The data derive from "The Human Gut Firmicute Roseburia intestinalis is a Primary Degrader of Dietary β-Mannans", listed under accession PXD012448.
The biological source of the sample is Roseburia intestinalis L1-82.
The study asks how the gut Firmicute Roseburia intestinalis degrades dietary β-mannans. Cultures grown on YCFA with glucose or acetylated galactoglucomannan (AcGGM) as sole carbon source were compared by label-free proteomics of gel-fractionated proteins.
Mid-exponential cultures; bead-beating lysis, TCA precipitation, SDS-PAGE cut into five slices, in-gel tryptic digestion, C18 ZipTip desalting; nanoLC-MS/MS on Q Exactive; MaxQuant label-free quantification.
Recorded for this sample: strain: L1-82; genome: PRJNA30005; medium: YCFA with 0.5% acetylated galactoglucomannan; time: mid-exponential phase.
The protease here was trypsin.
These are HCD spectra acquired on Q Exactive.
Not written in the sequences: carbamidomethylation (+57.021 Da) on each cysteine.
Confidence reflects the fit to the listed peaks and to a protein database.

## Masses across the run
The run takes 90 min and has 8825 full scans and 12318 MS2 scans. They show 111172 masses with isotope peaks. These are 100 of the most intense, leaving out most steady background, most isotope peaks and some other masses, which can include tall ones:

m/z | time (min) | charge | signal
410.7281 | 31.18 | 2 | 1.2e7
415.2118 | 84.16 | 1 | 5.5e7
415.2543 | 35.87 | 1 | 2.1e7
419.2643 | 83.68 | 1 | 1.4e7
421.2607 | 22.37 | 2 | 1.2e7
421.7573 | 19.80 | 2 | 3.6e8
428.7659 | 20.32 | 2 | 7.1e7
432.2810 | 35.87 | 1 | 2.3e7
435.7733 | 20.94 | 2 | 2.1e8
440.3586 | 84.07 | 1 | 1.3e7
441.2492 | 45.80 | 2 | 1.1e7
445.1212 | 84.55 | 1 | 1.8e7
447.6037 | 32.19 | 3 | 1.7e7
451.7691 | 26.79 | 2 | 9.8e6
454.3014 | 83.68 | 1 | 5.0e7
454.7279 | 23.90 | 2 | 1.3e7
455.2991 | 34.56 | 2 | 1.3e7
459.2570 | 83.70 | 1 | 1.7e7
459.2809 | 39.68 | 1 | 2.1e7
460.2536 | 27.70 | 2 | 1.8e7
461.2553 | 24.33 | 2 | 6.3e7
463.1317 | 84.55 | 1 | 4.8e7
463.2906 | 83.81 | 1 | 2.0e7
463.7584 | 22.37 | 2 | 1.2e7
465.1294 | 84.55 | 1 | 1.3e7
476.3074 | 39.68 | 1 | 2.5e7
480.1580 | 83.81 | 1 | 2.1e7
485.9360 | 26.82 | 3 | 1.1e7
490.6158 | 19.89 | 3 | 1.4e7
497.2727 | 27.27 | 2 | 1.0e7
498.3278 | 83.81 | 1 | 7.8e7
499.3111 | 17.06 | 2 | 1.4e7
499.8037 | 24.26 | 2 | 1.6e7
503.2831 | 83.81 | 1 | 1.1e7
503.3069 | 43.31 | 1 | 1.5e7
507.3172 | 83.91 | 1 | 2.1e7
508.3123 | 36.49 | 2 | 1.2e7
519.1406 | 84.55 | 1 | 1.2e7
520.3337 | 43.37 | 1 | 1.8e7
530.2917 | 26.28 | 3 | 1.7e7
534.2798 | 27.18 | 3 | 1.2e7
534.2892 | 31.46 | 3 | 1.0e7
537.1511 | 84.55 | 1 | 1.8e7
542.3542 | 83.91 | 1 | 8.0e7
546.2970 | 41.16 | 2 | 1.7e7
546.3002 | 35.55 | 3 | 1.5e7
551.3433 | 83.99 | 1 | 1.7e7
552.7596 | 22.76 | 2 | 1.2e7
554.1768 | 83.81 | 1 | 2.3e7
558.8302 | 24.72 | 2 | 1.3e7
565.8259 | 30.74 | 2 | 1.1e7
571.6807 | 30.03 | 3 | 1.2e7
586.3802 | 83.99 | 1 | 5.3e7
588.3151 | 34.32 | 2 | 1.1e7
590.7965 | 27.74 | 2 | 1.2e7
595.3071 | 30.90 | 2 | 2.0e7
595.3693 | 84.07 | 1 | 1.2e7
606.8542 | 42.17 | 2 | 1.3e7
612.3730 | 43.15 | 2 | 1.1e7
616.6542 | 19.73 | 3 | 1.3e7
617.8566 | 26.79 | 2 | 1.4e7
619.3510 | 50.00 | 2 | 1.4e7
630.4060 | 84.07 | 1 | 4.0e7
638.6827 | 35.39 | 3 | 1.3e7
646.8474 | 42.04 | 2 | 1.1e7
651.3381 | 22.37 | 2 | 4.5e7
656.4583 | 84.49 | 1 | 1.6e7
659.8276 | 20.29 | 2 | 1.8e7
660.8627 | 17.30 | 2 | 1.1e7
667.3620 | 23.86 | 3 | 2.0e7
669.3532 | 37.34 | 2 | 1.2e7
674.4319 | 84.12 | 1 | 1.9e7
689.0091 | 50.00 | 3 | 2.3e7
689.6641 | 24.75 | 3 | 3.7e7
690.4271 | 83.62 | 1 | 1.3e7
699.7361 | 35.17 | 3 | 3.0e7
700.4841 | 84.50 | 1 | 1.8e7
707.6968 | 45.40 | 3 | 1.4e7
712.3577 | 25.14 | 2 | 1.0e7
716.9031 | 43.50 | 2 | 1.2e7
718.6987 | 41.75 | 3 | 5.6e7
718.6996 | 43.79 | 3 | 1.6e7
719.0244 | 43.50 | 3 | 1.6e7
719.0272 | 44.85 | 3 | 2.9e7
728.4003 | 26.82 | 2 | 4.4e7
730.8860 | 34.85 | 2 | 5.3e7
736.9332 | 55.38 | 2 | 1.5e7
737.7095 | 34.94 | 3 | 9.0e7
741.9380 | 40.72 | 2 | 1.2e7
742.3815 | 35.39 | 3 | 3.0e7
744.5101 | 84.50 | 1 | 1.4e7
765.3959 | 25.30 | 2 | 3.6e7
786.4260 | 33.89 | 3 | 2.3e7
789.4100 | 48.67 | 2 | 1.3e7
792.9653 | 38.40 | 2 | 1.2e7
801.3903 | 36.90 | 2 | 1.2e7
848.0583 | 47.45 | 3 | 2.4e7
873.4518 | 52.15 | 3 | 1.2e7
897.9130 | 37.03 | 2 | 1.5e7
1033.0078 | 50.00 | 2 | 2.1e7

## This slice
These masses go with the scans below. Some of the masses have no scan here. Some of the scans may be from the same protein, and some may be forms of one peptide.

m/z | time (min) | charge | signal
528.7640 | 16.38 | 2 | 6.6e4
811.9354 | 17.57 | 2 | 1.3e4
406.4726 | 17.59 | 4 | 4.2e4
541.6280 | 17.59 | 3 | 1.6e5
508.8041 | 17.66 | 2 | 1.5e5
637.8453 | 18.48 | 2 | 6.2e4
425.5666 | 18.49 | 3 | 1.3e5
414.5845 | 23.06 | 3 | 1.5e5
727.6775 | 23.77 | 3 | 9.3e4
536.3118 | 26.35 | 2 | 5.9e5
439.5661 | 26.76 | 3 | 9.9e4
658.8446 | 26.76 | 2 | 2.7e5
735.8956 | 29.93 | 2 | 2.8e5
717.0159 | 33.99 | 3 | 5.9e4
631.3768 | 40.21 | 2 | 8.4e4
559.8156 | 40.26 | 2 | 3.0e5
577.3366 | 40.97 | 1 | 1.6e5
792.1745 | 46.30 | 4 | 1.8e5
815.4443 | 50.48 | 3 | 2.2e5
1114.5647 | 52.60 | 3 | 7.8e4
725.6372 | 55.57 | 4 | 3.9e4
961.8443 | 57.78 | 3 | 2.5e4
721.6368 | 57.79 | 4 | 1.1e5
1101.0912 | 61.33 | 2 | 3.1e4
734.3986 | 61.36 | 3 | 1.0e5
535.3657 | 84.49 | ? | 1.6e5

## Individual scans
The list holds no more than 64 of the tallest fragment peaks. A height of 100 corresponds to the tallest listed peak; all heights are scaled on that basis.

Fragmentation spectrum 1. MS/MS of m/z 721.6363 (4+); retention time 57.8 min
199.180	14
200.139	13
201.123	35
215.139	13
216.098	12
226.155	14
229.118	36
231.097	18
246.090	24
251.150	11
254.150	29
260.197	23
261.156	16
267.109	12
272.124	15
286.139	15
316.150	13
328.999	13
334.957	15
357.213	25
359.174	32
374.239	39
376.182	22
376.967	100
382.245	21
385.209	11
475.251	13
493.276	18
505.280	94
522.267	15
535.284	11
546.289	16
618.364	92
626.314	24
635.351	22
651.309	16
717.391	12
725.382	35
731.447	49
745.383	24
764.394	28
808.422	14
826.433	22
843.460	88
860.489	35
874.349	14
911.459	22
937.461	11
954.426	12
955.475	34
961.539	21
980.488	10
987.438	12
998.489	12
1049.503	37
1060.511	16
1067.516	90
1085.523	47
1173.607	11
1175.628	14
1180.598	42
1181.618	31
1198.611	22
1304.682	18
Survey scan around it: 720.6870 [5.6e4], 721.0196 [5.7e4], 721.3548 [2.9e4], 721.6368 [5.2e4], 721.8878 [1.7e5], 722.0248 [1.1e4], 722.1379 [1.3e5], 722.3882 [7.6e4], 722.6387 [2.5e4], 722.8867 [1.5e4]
ID: IDGVLHEFSSIPGVKEDVTEIIMNIK
Match confidence: confident
Competing matches: none
Source protein: DNA-directed RNA polymerase subunit alpha (rpoA, C7GCX5)
What each peak is:
a2: 201.12
b2: 229.12
int(TE): 231.10
int(MN): 246.09
int(LH): 251.15
int(PGV): 254.15
y2: 260.20
int(HE): 267.11
int(DGV): 272.12
b3: 286.14
int(DVT): 316.15
y3-17: 357.21
int(IMN): 359.17
y3: 374.24
int(PGVK): 382.25
b4: 385.21
y4: 505.28
y5: 618.36
int(PGVKED): 626.31
b6: 635.35
y6: 731.45
b7: 764.39
y15^2: 843.46
y7: 860.49
b8: 911.46
y8: 961.54
b9-18: 980.49
b9: 998.49
b10-18: 1067.52
b10: 1085.52
y10: 1175.63
b11-18: 1180.60
b22-17^2: 1181.62
b11: 1198.61
y11: 1304.68

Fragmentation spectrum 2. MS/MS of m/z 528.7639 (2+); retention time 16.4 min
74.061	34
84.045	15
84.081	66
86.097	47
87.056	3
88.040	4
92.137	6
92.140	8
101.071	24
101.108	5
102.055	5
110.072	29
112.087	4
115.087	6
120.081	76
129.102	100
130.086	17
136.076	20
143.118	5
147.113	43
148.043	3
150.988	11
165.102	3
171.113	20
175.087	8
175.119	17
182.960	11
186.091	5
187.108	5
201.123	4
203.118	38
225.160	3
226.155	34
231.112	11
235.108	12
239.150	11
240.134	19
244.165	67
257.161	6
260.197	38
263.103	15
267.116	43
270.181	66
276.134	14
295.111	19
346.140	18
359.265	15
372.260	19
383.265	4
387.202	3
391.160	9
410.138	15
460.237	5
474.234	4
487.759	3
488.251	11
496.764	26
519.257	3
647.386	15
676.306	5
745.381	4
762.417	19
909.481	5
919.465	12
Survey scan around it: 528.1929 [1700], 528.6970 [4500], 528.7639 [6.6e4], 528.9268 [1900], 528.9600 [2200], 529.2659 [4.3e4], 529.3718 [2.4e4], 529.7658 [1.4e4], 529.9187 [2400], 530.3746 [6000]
ID: M(ox)FDFQKPK
Match confidence: confident
Competing matches: none
Source protein: DNA-directed RNA polymerase subunit alpha (rpoA, C7GCX5)
What each peak is:
immonium Q-17: 84.05
immonium K-17: 84.08
immonium D: 88.04
immonium Q: 101.07
immonium K: 101.11
immonium F: 120.08
y1-18: 129.10
y1-17: 130.09
y1: 147.11
y2-18: 226.16
b2-64: 231.11
y2: 244.17
a2: 267.12
b2: 295.11
b3-64: 346.14
y3: 372.26
int(DFQ): 391.16
b3: 410.14
precursor-64^2: 496.76
int(DFQK): 519.26
y5: 647.39
y6-17: 745.38
y6: 762.42
y7: 909.48

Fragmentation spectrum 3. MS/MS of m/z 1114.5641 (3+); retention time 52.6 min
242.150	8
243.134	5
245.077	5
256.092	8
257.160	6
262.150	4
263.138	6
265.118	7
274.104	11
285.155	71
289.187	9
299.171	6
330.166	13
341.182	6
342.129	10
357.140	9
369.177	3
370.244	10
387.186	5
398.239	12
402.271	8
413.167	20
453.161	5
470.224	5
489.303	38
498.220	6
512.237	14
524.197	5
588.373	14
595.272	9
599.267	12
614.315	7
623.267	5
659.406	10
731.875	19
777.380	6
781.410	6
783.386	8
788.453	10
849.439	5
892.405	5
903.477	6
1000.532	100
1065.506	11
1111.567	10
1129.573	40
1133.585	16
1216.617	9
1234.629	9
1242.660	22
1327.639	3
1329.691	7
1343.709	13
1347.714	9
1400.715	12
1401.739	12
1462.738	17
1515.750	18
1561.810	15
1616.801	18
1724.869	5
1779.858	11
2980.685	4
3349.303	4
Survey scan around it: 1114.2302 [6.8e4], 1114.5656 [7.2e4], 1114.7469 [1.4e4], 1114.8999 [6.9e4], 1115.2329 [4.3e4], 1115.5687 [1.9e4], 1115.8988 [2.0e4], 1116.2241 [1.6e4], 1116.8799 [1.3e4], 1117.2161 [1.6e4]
ID: VGQITDYDKLTLDVYTN(deam)GTLEPDEAVSLAAK at M+1
Match confidence: fairly confident
Competing matches: none
Source protein: DNA-directed RNA polymerase subunit alpha (rpoA, C7GCX5)
What each peak is:
int(QI): 242.15
int(LE): 243.13
int(DE): 245.08
int(TN(deam)G-18): 256.09
a3: 257.16
int(VY): 263.14
int(YT): 265.12
int(TN(deam)G): 274.10
b3: 285.16
y3: 289.19
int(GQI): 299.17
int(ITD): 330.17
int(EPD): 342.13
a4: 370.24
int(N(deam)GTL): 387.19
b4: 398.24
y4: 402.27
int(PDEA): 413.17
y5: 489.30
int(PDEAV): 512.24
y6: 588.37
int(PDEAVS): 599.27
b6: 614.32
y7: 659.41
b13^2: 731.88
b7: 777.38
b14^2: 781.41
y8: 788.45
b8: 892.41
y9: 903.48
y10: 1000.53
y11-18: 1111.57
y11: 1129.57
b10: 1133.59
b11-18: 1216.62
b11: 1234.63
y12: 1242.66
y13: 1343.71
b12: 1347.71
y14: 1400.72
b13: 1462.74
y15: 1515.75
b14: 1561.81
y16: 1616.80
b15: 1724.87
y17: 1779.86

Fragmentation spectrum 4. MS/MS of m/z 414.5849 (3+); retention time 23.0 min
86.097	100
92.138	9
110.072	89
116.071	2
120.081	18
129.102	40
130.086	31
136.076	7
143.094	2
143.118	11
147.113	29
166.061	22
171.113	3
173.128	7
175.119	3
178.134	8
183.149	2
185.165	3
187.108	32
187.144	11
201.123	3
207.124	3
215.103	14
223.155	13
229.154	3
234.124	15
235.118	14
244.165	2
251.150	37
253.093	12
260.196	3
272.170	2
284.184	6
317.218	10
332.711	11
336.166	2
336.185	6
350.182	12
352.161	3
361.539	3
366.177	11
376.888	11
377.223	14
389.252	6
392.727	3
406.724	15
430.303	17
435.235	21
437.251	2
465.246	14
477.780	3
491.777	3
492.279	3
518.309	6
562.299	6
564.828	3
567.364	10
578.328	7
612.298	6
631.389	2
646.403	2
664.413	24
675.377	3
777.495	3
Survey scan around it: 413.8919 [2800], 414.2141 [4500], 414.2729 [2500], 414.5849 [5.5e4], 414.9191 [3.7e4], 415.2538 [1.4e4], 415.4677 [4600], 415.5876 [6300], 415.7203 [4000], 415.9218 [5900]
ID: unidentified

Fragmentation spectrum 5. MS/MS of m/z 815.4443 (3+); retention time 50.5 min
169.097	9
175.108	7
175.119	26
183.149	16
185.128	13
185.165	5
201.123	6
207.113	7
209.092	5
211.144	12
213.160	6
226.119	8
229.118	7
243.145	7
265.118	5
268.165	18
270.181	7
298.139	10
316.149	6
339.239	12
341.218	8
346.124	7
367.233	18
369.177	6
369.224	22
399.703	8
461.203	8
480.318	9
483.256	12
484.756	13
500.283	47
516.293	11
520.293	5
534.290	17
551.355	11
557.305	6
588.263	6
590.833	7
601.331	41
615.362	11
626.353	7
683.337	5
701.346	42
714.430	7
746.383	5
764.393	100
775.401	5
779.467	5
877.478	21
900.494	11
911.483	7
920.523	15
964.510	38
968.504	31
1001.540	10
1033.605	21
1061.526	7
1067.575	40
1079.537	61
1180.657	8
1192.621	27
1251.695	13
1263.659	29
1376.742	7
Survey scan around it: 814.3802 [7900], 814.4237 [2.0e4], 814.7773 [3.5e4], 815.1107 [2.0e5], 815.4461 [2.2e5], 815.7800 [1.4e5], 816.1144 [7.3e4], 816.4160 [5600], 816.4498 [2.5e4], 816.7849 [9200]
ID: NKTEDIPIGVIAIDSIYTPVER at M+1
Match confidence: confident
Competing matches: none
Source protein: DNA-directed RNA polymerase subunit alpha (rpoA, C7GCX5)
What each peak is:
y1: 175.12
int(IP-28): 183.15
int(IA): 185.13
int(VI-28): 185.17
int(SI): 201.12
int(IP): 211.14
int(VI): 213.16
b2-17: 226.12
int(DI): 229.12
b2: 243.15
int(YT): 265.12
int(PIG): 268.17
int(IGV): 270.18
int(IDS-18): 298.14
int(IDS): 316.15
int(GVIA): 341.22
int(TED): 346.12
int(PIGV): 367.23
b7^2: 399.70
int(PIGVI): 480.32
y4-17: 483.26
b9^2: 484.76
y4: 500.28
b10^2: 534.29
int(PIGVIA): 551.36
b5: 588.26
b11^2: 590.83
y5: 601.33
b12^2: 626.35
b6-18: 683.34
b6: 701.35
y6-18: 746.38
y6: 764.39
y7: 877.48
b8: 911.48
y8: 964.51
b9: 968.50
y9-18: 1061.53
b10: 1067.58
y9: 1079.54
b11: 1180.66
y10: 1192.62
b12: 1251.70
y11: 1263.66
y12: 1376.74

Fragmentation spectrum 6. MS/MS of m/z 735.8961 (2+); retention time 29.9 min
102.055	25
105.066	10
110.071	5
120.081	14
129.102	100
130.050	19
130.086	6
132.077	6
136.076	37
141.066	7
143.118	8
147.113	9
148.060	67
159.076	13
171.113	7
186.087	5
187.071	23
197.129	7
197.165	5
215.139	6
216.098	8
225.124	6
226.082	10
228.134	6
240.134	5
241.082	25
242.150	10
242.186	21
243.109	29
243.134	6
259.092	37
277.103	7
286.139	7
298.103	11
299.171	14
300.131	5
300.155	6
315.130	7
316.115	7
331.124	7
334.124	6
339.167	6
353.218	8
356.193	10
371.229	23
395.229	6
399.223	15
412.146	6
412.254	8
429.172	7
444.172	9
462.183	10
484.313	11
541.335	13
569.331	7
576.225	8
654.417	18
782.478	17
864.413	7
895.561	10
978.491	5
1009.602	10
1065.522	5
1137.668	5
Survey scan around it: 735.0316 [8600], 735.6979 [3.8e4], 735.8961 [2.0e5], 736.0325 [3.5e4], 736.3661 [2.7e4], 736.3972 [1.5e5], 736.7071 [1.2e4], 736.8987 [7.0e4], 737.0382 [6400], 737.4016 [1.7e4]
ID: LKELGLQLNQGEE
Match confidence: confident
Competing matches: none
Source protein: DNA-directed RNA polymerase subunit alpha (rpoA, C7GCX5)
What each peak is:
immonium E: 102.06
y1-18: 130.05
y1: 148.06
b2: 242.19
y2-18: 259.09
y2: 277.10
int(GLQ): 299.17
int(NQG): 300.13
int(ELG): 300.16
int(QGE): 315.13
y3-18: 316.12
y3: 334.12
b3-18: 353.22
int(QLN): 356.19
b3: 371.23
int(LGLQ): 412.25
int(NQGE): 429.17
y4-18: 444.17
y4: 462.18
b4: 484.31
b5: 541.34
b10^2: 569.33
y5: 576.23
b6: 654.42
b7: 782.48
b8: 895.56
b9: 1009.60
b10: 1137.67

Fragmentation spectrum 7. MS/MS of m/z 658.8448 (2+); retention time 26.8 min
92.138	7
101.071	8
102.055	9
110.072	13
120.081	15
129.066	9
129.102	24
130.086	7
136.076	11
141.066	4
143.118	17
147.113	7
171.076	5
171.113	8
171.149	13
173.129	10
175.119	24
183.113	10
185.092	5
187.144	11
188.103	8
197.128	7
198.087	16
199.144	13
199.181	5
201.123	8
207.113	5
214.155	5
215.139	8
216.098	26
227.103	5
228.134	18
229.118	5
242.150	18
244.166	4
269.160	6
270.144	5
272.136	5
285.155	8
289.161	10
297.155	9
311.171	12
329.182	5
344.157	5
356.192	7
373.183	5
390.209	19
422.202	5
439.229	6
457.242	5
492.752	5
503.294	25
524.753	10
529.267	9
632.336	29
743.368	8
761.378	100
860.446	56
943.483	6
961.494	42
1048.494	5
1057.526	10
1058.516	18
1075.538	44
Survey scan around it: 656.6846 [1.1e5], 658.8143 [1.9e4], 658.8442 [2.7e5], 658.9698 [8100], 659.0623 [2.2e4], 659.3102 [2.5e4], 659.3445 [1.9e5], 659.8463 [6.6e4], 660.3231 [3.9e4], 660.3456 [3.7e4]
ID: AGINTVEELTNR
Match confidence: confident
Competing matches: none
Source protein: DNA-directed RNA polymerase subunit alpha (rpoA, C7GCX5)
What each peak is:
a2: 101.07
immonium E: 102.06
b2: 129.07
int(GI-28): 143.12
int(GI): 171.11
int(TV-28): 173.13
y1: 175.12
int(TV-18): 183.11
int(LT-28): 187.14
int(NT-28): 188.10
int(LT-18): 197.13
int(NT-18): 198.09
int(TV): 201.12
a3: 214.16
int(LT): 215.14
int(NT): 216.10
int(IN): 228.13
int(VE): 229.12
b3: 242.15
y2-17: 272.14
int(GIN): 285.16
y2: 289.16
int(INT-18): 311.17
int(INT): 329.18
b4: 356.19
y3-17: 373.18
y3: 390.21
b5-18: 439.23
b5: 457.24
y4: 503.29
y9-18^2: 529.27
y5: 632.34
y6-18: 743.37
y6: 761.38
y7: 860.45
y8-18: 943.48
y8: 961.49
y9-18: 1057.53
y9-17: 1058.52
y9: 1075.54

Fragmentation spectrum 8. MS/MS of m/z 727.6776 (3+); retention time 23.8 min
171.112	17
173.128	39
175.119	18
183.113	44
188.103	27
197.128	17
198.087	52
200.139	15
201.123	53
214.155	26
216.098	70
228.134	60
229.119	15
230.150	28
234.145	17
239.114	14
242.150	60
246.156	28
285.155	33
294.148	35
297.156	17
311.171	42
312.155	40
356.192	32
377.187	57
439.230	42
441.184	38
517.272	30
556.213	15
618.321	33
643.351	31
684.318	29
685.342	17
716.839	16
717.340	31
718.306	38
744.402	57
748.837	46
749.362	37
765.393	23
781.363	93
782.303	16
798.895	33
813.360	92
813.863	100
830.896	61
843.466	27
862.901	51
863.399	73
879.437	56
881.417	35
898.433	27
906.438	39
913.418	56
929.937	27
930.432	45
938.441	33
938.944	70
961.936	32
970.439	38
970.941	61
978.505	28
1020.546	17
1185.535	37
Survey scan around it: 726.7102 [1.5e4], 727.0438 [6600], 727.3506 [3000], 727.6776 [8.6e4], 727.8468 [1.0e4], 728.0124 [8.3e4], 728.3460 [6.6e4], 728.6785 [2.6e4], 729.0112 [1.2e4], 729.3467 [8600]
ID: AGINTVEELTNRTPEDM(ox)M(ox)K
Match confidence: confident
Competing matches: none
Source protein: DNA-directed RNA polymerase subunit alpha (rpoA, C7GCX5)
What each peak is:
a3: 214.16
y2-64: 230.15
b3: 242.15
int(GIN): 285.16
y2: 294.15
b4: 356.19
y3-64: 377.19
b5-18: 439.23
y3: 441.18
y4: 556.21
y11^2: 684.32
y12-64^2: 716.84
y6-64: 718.31
y12^2: 748.84
y13-64^2: 781.36
y6: 782.30
y13^2: 813.36
y13^2+i: 813.86
y14-64^2: 830.90
y14^2: 862.90
y14^2+i: 863.40
y15-64^2: 881.42
y15^2: 913.42
y16-64^2: 938.44
y16-64^2+i: 938.94
y16^2: 970.44
y16^2+i: 970.94

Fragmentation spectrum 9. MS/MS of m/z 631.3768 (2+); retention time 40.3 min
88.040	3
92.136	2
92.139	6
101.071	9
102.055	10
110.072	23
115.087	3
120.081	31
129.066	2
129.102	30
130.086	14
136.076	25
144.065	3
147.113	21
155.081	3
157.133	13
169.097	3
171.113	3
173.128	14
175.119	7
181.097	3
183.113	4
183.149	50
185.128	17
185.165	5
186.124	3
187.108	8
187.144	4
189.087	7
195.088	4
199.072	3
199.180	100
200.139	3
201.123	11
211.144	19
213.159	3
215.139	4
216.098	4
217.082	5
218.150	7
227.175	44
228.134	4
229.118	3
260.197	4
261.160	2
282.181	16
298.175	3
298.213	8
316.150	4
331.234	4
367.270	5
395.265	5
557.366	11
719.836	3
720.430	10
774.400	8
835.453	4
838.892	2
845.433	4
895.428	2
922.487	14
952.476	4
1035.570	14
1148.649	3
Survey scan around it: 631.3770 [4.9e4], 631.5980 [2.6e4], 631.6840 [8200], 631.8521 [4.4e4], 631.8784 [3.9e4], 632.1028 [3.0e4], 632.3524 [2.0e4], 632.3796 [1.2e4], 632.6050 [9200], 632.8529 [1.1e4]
ID: ILLSDYPTVLK
Match confidence: confident
Competing matches: none
Source protein: Ribosome biogenesis GTPase A (ylqF, C7GGG2)
What each peak is:
immonium D: 88.04
y1-18: 129.10
y1-17: 130.09
immonium Y: 136.08
y1: 147.11
a2: 199.18
b2: 227.18
y2: 260.20
int(PTV): 298.18
int(LSD): 316.15
y5: 557.37
y6: 720.43
y7: 835.45
y8: 922.49
y9: 1035.57
y10: 1148.65

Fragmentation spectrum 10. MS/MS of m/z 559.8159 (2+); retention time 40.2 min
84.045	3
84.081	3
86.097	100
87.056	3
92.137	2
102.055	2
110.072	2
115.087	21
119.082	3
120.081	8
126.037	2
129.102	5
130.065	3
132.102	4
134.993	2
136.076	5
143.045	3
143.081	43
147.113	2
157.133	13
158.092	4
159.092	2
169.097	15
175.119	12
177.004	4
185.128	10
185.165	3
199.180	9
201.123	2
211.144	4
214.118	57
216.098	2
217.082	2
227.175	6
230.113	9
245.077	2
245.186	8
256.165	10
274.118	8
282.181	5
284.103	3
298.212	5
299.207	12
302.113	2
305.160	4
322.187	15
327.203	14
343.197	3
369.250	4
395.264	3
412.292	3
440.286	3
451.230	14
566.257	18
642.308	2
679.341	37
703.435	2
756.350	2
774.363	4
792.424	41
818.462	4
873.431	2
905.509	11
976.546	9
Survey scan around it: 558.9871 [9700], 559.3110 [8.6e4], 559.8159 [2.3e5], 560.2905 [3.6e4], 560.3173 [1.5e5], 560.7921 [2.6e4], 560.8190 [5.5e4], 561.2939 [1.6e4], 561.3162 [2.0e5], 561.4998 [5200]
ID: AAALLIDEFR
Match confidence: confident
Competing matches: none
Source protein: Ribosome biogenesis GTPase A (ylqF, C7GGG2)
What each peak is:
immonium E-18: 84.05
immonium L/I: 86.10
immonium E: 102.06
a2: 115.09
immonium F: 120.08
b2: 143.08
int(AL-28): 157.13
y1-17: 158.09
y1: 175.12
int(AL): 185.13
int(LL-28): 199.18
b3: 214.12
int(DE-28): 217.08
int(LL): 227.18
int(DE): 245.08
int(AAL): 256.17
int(ALL): 298.21
a4: 299.21
y2-17: 305.16
y2: 322.19
b4: 327.20
int(AALL): 369.25
a5: 412.29
b5: 440.29
y3: 451.23
y4: 566.26
y5: 679.34
y6: 792.42
y7: 905.51
y8: 976.55

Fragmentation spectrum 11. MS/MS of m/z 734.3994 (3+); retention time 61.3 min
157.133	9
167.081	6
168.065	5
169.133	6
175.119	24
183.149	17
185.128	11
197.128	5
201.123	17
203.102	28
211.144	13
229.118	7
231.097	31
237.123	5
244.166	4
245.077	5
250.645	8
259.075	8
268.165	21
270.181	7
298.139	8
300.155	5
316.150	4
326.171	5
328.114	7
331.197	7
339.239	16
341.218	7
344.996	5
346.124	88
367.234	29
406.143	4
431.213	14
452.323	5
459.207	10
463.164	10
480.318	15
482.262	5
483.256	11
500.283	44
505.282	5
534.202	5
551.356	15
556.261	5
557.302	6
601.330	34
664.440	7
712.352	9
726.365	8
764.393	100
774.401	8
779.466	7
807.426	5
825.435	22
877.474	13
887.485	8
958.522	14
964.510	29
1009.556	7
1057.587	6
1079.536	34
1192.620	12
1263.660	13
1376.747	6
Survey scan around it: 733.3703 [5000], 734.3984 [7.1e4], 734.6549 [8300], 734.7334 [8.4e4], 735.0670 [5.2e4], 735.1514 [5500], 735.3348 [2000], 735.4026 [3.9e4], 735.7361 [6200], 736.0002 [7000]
ID: TEDIPIGVIAIDSIYTPVER
Match confidence: confident
Competing matches: none
Source protein: DNA-directed RNA polymerase subunit alpha (rpoA, C7GCX5)
What each peak is:
int(IA-28): 157.13
int(PV-28): 169.13
y1: 175.12
int(IP-28): 183.15
int(IA): 185.13
int(PV): 197.13
int(SI): 201.12
a2: 203.10
int(IP): 211.14
int(DI): 229.12
b2: 231.10
int(ED): 245.08
y4^2: 250.65
int(PIG): 268.17
int(IGV): 270.18
int(IDS-18): 298.14
int(AID): 300.16
int(IDS): 316.15
int(DIP): 326.17
b3-18: 328.11
int(GVIA): 341.22
b3: 346.12
int(PIGV): 367.23
a4: 431.21
b4: 459.21
int(PIGVI): 480.32
y4-17: 483.26
y4: 500.28
int(PIGVIA): 551.36
b5: 556.26
y5: 601.33
b7: 726.37
y6: 764.39
b8-18: 807.43
b8: 825.44
y7: 877.47
y8: 964.51
b10: 1009.56
y9: 1079.54
y10: 1192.62
y11: 1263.66
y12: 1376.75

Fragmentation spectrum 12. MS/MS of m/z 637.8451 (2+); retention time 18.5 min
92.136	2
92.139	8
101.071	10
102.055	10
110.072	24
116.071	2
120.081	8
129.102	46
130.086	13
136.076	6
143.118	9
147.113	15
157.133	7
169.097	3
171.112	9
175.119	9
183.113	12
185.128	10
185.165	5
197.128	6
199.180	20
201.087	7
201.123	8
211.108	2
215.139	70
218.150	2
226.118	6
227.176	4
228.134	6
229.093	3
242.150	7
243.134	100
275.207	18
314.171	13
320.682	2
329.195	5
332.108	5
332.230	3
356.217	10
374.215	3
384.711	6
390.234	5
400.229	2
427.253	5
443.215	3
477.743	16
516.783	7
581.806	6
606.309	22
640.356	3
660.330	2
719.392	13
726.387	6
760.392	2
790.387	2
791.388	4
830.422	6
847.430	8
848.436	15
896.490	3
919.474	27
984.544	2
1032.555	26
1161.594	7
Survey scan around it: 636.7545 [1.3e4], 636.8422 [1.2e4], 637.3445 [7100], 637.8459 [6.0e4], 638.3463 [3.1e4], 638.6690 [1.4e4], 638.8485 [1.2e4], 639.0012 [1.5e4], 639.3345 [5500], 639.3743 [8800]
ID: IEIAEISEDKK
Match confidence: confident
Competing matches: none
Source protein: DNA-directed RNA polymerase subunit alpha (rpoA, C7GCX5)
What each peak is:
immonium E: 102.06
y1-18: 129.10
y1-17: 130.09
y1: 147.11
int(IA-28): 157.13
int(IS-18): 183.11
int(IA): 185.13
int(AE): 201.09
int(IS): 201.12
a2: 215.14
b2: 243.13
y2: 275.21
int(EIA): 314.17
int(SED): 332.11
b3: 356.22
y3: 390.23
b4: 427.25
int(EIAE): 443.22
y9^2: 516.78
y5: 606.31
y6: 719.39
y7-18: 830.42
y7: 848.44
y8: 919.47
y9: 1032.56
y10: 1161.59

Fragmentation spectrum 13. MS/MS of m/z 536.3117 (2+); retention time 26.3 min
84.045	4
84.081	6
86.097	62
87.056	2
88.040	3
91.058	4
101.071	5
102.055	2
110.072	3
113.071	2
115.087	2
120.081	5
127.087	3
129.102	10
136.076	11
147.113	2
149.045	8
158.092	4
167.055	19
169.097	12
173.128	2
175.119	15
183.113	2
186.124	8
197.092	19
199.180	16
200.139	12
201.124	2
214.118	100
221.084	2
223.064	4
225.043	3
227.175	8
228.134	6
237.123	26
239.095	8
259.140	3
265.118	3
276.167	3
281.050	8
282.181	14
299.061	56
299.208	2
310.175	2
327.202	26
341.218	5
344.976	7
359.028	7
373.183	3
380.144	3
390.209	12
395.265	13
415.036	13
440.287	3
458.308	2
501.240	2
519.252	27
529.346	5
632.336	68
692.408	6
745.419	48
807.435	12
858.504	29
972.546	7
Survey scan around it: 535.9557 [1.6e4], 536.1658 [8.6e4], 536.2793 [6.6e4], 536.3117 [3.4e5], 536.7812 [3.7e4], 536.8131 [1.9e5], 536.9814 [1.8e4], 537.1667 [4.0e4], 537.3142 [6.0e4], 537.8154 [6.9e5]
ID: VNLLIENTR
Match confidence: confident
Competing matches: none
Source protein: DNA-directed RNA polymerase subunit alpha (rpoA, C7GCX5)
What each peak is:
immonium E-18: 84.05
immonium L/I: 86.10
immonium N: 87.06
immonium E: 102.06
y1-17: 158.09
y1: 175.12
a2: 186.12
b2-17: 197.09
int(LL-28): 199.18
int(NL-28): 200.14
b2: 214.12
int(LL): 227.18
int(NL): 228.13
y2-17: 259.14
y2: 276.17
a3: 299.21
b3-17: 310.18
b3: 327.20
int(NLL): 341.22
y3-17: 373.18
y3: 390.21
b4: 440.29
y4-18: 501.24
y4: 519.25
y5: 632.34
y6: 745.42
y7: 858.50
y8: 972.55

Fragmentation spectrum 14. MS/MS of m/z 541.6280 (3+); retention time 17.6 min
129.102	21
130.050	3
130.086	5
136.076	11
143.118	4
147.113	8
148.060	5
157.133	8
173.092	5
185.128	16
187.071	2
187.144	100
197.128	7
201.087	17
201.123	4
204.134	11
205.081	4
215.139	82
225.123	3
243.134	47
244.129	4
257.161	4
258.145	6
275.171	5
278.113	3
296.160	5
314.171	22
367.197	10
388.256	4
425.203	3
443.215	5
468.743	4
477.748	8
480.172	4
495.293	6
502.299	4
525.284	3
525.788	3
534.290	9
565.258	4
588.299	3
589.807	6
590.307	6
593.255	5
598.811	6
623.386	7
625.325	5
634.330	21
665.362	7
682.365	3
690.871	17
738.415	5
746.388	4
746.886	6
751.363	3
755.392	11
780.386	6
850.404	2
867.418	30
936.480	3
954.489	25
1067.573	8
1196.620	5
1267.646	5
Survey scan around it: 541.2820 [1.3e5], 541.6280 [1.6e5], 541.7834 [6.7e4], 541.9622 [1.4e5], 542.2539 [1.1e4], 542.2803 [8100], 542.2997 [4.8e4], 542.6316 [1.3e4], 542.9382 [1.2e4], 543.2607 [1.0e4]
Against scan 12, the neutral mass is about 348.19 Da heavier. The peaks in common include scan 12's b2 and y1. Moved by the same mass: that scan's y2 to 623.39 (y5 here), y3 to 738.42 (y6 here), y5 to 954.49 (y8 here), y6 to 1067.57 (y9 here), y7 to 1196.62 (y10 here).
ID: IEIAEISEDKKYGK
Match confidence: confident
Competing matches: none
Source protein: DNA-directed RNA polymerase subunit alpha (rpoA, C7GCX5)
What each peak is:
y1-18: 129.10
y1-17: 130.09
immonium Y: 136.08
y1: 147.11
int(IA-28): 157.13
int(AE-28): 173.09
int(IA): 185.13
int(AE): 201.09
int(IS): 201.12
y2: 204.13
a2: 215.14
b2-18: 225.12
b2: 243.13
int(DK): 244.13
int(EIA-18): 296.16
int(EIA): 314.17
y3: 367.20
int(EIAE): 443.22
y8-18^2: 468.74
y8^2: 477.75
y4: 495.29
y9-18^2: 525.28
y9-18^2+i: 525.79
y9^2: 534.29
y10-18^2: 589.81
y10-18^2+i: 590.31
y10^2: 598.81
y5: 623.39
y11-18^2: 625.33
y11^2: 634.33
y12^2: 690.87
y6: 738.42
y13-18^2: 746.39
y13-17^2: 746.89
y13^2: 755.39
y8-18: 936.48
y8: 954.49
y9: 1067.57
y10: 1196.62
y11: 1267.65

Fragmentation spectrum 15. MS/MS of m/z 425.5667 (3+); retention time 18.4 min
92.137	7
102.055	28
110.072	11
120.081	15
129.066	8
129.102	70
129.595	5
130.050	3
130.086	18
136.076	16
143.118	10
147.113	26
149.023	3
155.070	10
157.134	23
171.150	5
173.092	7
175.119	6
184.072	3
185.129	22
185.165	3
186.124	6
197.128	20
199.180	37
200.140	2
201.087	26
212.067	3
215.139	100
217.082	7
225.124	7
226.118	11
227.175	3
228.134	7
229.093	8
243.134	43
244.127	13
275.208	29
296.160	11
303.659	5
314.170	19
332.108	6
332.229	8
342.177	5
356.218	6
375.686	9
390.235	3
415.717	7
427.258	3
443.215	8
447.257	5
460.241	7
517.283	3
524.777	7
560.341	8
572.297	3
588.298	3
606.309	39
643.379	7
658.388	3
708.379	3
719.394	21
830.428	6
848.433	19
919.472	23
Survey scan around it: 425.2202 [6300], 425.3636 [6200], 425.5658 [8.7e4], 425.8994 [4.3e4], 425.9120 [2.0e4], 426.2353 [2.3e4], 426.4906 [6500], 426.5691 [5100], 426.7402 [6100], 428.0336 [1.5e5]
Same neutral mass as scan 12, at another charge and at about the same time. Shared peaks include scan 12's b4, y1, y2, y3, y5, y6, y7 and y8.
ID: IEIAEISEDKK
Match confidence: confident
Competing matches: none
Source protein: DNA-directed RNA polymerase subunit alpha (rpoA, C7GCX5)
What each peak is:
immonium E: 102.06
y1-18: 129.10
y2-17^2: 129.60
y1-17: 130.09
y1: 147.11
int(IA-28): 157.13
int(AE-28): 173.09
int(IA): 185.13
int(AE): 201.09
a2: 215.14
int(SE): 217.08
b2-18: 225.12
b2: 243.13
int(DK): 244.13
y2: 275.21
int(EIA-18): 296.16
y5^2: 303.66
int(EIA): 314.17
int(SED): 332.11
b3: 356.22
y3: 390.24
y7-18^2: 415.72
b4: 427.26
int(EIAE): 443.22
y8^2: 460.24
y10-18^2: 572.30
y5-18: 588.30
y5: 606.31
y6: 719.39
y7-18: 830.43
y7: 848.43
y8: 919.47

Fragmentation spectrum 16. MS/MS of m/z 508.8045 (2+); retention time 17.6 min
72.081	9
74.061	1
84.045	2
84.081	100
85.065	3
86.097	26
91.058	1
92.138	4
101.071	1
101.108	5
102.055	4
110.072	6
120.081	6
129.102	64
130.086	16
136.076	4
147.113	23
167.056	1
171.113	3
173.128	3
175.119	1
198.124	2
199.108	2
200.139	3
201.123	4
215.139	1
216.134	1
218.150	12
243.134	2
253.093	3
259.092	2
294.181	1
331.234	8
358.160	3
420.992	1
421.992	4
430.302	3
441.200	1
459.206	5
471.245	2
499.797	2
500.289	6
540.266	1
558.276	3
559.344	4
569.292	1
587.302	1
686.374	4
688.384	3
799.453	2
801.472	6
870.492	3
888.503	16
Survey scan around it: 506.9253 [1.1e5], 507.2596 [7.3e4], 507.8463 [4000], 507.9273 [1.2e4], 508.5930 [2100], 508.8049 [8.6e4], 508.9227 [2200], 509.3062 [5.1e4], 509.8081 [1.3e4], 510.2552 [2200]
ID: KSLEEVLAK
Match confidence: confident
Competing matches: none
Source protein: DNA-directed RNA polymerase subunit alpha (rpoA, C7GCX5)
What each peak is:
immonium V: 72.08
immonium E-18: 84.05
immonium K-17: 84.08
immonium L/I: 86.10
a1: 101.11
immonium E: 102.06
y1-18: 129.10
y1-17: 130.09
y1: 147.11
b2-18: 198.12
b2-17: 199.11
y2-18: 200.14
y2-17: 201.12
int(LE-28): 215.14
b2: 216.13
y2: 218.15
int(LE): 243.13
int(EE): 259.09
y3: 331.23
int(EEV): 358.16
y4: 430.30
int(SLEE): 459.21
int(LEEV): 471.25
precursor-18^2: 499.80
precursor-17^2: 500.29
y5: 559.34
b5-18: 569.29
b5: 587.30
b6: 686.37
y6: 688.38
b7: 799.45
y7: 801.47
b8: 870.49
y8: 888.50

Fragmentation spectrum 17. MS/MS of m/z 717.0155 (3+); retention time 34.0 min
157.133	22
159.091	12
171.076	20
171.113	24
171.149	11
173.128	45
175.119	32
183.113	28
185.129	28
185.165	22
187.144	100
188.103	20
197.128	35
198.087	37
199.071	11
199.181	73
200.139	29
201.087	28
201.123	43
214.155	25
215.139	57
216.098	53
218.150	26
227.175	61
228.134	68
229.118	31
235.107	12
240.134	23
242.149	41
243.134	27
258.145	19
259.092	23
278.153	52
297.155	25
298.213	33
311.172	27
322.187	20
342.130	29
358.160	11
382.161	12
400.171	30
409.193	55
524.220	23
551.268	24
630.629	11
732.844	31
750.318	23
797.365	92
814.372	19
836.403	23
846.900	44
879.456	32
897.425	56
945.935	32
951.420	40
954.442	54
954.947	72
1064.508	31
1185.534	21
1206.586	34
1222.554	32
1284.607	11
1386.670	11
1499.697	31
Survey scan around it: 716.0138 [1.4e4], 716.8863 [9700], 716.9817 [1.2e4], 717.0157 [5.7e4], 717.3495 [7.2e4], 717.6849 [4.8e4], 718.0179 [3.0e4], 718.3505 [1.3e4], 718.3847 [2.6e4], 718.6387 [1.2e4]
Compared with scan 8, this peptide measures about 31.99 Da lighter. Shared peaks include that scan's b3. Shifted by that mass, divided by the ion's charge: scan 8's y3 to 409.19, y4 to 524.22, y6 to 750.32, y12^2 to 732.84, y13^2 to 797.37.
ID: AGINTVEELTNRTPEDMMK
Match confidence: confident
Competing matches: none
Source protein: DNA-directed RNA polymerase subunit alpha (rpoA, C7GCX5)
What each peak is:
a3: 214.16
b3: 242.15
y2: 278.15
int(PED): 342.13
int(VEE): 358.16
y3: 409.19
y4: 524.22
y12^2: 732.84
y6: 750.32
y13^2: 797.37
y14^2: 846.90
y15^2: 897.43
y16-17^2: 945.94
y16^2: 954.44
y16^2+i: 954.95
y10: 1222.55

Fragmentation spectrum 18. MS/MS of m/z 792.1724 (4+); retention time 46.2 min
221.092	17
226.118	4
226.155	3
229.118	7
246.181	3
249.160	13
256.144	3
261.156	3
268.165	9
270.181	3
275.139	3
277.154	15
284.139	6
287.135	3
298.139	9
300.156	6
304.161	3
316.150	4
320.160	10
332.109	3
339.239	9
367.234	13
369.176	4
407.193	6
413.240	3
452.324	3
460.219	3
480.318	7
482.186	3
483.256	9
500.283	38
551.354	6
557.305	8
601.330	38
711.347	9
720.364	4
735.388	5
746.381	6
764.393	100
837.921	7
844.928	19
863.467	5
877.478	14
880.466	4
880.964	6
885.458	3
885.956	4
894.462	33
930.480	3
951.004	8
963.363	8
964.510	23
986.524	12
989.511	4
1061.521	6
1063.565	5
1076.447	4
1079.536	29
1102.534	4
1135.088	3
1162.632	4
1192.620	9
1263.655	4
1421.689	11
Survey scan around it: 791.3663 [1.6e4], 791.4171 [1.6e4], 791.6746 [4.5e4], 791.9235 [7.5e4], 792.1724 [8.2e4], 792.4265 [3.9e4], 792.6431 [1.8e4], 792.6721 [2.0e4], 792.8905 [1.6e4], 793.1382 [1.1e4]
ID: GYVSADKNKTEDIPIGVIAIDSIYTPVER at M+2
Match confidence: confident
Competing matches: none
Source protein: DNA-directed RNA polymerase subunit alpha (rpoA, C7GCX5)
What each peak is:
b2: 221.09
int(DI): 229.12
int(IY-28): 249.16
int(PIG): 268.17
int(IGV): 270.18
int(IY): 277.15
y2-17: 287.14
int(IDS-18): 298.14
int(AID): 300.16
y2: 304.16
int(IDS): 316.15
b3: 320.16
int(PIGV): 367.23
b4: 407.19
int(IAID): 413.24
b5-18: 460.22
int(PIGVI): 480.32
y4-17: 483.26
y4: 500.28
int(PIGVIA): 551.35
y5: 601.33
b13^2: 711.35
y6-18: 746.38
y6: 764.39
b16^2: 844.93
y16-17^2: 863.47
y7: 877.48
b17-18^2: 885.46
b17-17^2: 885.96
b17^2: 894.46
b18^2: 951.00
y8: 964.51
b19^2: 986.52
y9-18: 1061.52
y9: 1079.54
b22-18^2: 1135.09
y10: 1192.62
y11: 1263.66
b13: 1421.69

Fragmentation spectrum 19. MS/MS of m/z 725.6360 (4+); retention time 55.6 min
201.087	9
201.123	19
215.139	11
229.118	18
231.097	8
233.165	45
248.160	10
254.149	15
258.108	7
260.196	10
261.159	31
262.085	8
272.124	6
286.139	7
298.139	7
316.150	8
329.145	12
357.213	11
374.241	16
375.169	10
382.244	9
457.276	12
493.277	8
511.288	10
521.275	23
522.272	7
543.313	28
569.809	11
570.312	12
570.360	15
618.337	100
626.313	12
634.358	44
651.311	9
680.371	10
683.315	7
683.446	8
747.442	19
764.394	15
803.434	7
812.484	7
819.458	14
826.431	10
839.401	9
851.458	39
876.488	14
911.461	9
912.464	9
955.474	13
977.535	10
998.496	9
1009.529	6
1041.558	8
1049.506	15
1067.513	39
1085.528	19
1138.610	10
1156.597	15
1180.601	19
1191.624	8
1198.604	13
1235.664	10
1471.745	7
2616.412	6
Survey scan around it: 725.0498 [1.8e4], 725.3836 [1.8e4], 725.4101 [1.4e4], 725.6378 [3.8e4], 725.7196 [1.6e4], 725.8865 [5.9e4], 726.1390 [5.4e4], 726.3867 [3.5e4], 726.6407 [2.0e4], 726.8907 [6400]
Relative to scan 1, the neutral mass is about 16.00 Da heavier. Recurring here: that scan's b3, b7, b8, b9, b10, b11, y2 and y3. Moved by the same mass: that scan's y4 to 521.28, y5 to 634.36, y6 to 747.44, y7 to 876.49, y8 to 977.54.
ID: IDGVLHEFSSIPGVKEDVTEIIM(ox)NIK
Match confidence: confident
Competing matches: none
Source protein: DNA-directed RNA polymerase subunit alpha (rpoA, C7GCX5)
What each peak is:
a2: 201.12
b2: 229.12
int(PGV): 254.15
y2: 260.20
int(DGV): 272.12
b3: 286.14
int(DVT-18): 298.14
int(DVT): 316.15
y3-17: 357.21
y3: 374.24
int(IM(ox)N): 375.17
int(PGVK): 382.24
y4-64: 457.28
int(PGVKE): 511.29
y4: 521.28
y5-64: 570.36
int(PGVKED): 626.31
y5: 634.36
y6-64: 683.45
y6: 747.44
b7: 764.39
y7-64: 812.48
y15-64^2: 819.46
y15^2: 851.46
y7: 876.49
b8: 911.46
b17^2: 912.46
y8: 977.54
b9: 998.50
b10-18: 1067.51
b10: 1085.53
b11-18: 1180.60
y10: 1191.62
b11: 1198.60

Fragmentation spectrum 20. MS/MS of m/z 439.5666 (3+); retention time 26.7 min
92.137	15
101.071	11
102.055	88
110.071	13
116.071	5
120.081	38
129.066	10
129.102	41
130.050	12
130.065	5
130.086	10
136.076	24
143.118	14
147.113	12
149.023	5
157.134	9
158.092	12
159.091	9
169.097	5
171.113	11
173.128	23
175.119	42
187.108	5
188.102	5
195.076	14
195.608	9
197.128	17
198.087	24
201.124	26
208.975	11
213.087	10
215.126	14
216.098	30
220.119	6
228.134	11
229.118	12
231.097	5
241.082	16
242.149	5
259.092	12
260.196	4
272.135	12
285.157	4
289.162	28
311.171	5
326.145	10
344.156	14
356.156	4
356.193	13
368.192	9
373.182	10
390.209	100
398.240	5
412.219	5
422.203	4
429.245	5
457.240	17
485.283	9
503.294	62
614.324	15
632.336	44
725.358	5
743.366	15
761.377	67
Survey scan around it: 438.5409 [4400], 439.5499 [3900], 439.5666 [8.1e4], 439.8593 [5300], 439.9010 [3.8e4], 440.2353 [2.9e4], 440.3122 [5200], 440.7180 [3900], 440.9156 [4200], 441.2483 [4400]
The same neutral mass as scan 7, at another charge and at about the same time. Shared peaks include scan 7's b4, b5, y1, y2, y3, y4, y5 and y6.
ID: AGINTVEELTNR
Match confidence: confident
Competing matches: none
Source protein: DNA-directed RNA polymerase subunit alpha (rpoA, C7GCX5)
What each peak is:
a2: 101.07
immonium E: 102.06
b2: 129.07
int(GI-28): 143.12
y1-17: 158.09
int(GI): 171.11
int(TV-28): 173.13
y1: 175.12
int(NT-28): 188.10
y3^2: 195.61
int(NT-18): 198.09
int(TV): 201.12
int(NT): 216.10
int(IN): 228.13
int(VE): 229.12
int(EE-28): 231.10
int(EE-18): 241.08
b3: 242.15
int(EE): 259.09
y2-17: 272.14
int(GIN): 285.16
y2: 289.16
b4: 356.19
y3-17: 373.18
y3: 390.21
a5: 429.25
b5: 457.24
y4-18: 485.28
y4: 503.29
y5-18: 614.32
y5: 632.34
y6-18: 743.37
y6: 761.38

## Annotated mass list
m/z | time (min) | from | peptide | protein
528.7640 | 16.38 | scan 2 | M(ox)FDFQKPK | rpoA
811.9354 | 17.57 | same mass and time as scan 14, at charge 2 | IEIAEISEDKKYGK | rpoA
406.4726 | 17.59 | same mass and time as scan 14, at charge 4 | IEIAEISEDKKYGK | rpoA
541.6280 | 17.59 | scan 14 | IEIAEISEDKKYGK | rpoA
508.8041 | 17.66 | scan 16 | KSLEEVLAK | rpoA
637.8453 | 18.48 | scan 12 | IEIAEISEDKK | rpoA
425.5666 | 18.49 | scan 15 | IEIAEISEDKK | rpoA
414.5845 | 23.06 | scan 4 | unknown | -
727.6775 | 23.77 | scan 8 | AGINTVEELTNRTPEDM(ox)M(ox)K | rpoA
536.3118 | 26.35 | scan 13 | VNLLIENTR | rpoA
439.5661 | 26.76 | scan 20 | AGINTVEELTNR | rpoA
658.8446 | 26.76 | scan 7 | AGINTVEELTNR | rpoA
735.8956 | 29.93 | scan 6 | LKELGLQLNQGEE | rpoA
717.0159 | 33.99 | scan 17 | AGINTVEELTNRTPEDMMK | rpoA
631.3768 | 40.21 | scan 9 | ILLSDYPTVLK | ylqF
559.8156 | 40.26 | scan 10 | AAALLIDEFR | ylqF
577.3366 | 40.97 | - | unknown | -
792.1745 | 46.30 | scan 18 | GYVSADKNKTEDIPIGVIAIDSIYTPVER at M+2 | rpoA
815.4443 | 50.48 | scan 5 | NKTEDIPIGVIAIDSIYTPVER at M+1 | rpoA
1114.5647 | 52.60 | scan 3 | VGQITDYDKLTLDVYTN(deam)GTLEPDEAVSLAAK at M+1 | rpoA
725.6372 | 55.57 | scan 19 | IDGVLHEFSSIPGVKEDVTEIIM(ox)NIK | rpoA
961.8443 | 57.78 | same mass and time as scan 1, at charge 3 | IDGVLHEFSSIPGVKEDVTEIIMNIK | rpoA
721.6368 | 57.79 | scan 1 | IDGVLHEFSSIPGVKEDVTEIIMNIK | rpoA
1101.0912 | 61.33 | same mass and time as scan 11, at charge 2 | TEDIPIGVIAIDSIYTPVER | rpoA
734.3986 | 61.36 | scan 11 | TEDIPIGVIAIDSIYTPVER | rpoA
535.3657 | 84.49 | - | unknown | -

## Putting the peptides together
- Scans 1, 2, 3, 5, 6, 7, 8, 11, 12, 13, 14, 15, 16, 17, 18, 19 and 20: 13 peptides of DNA-directed RNA polymerase subunit alpha (rpoA, C7GCX5). These scans cover residues 1-22, 58-83, 151-219, 273-291 and 298-319 of its 319 residues.
- Scans 9 and 10: 2 peptides of Ribosome biogenesis GTPase A (ylqF, C7GGG2). These scans cover residues 216-226 and 262-271 of its 291 residues.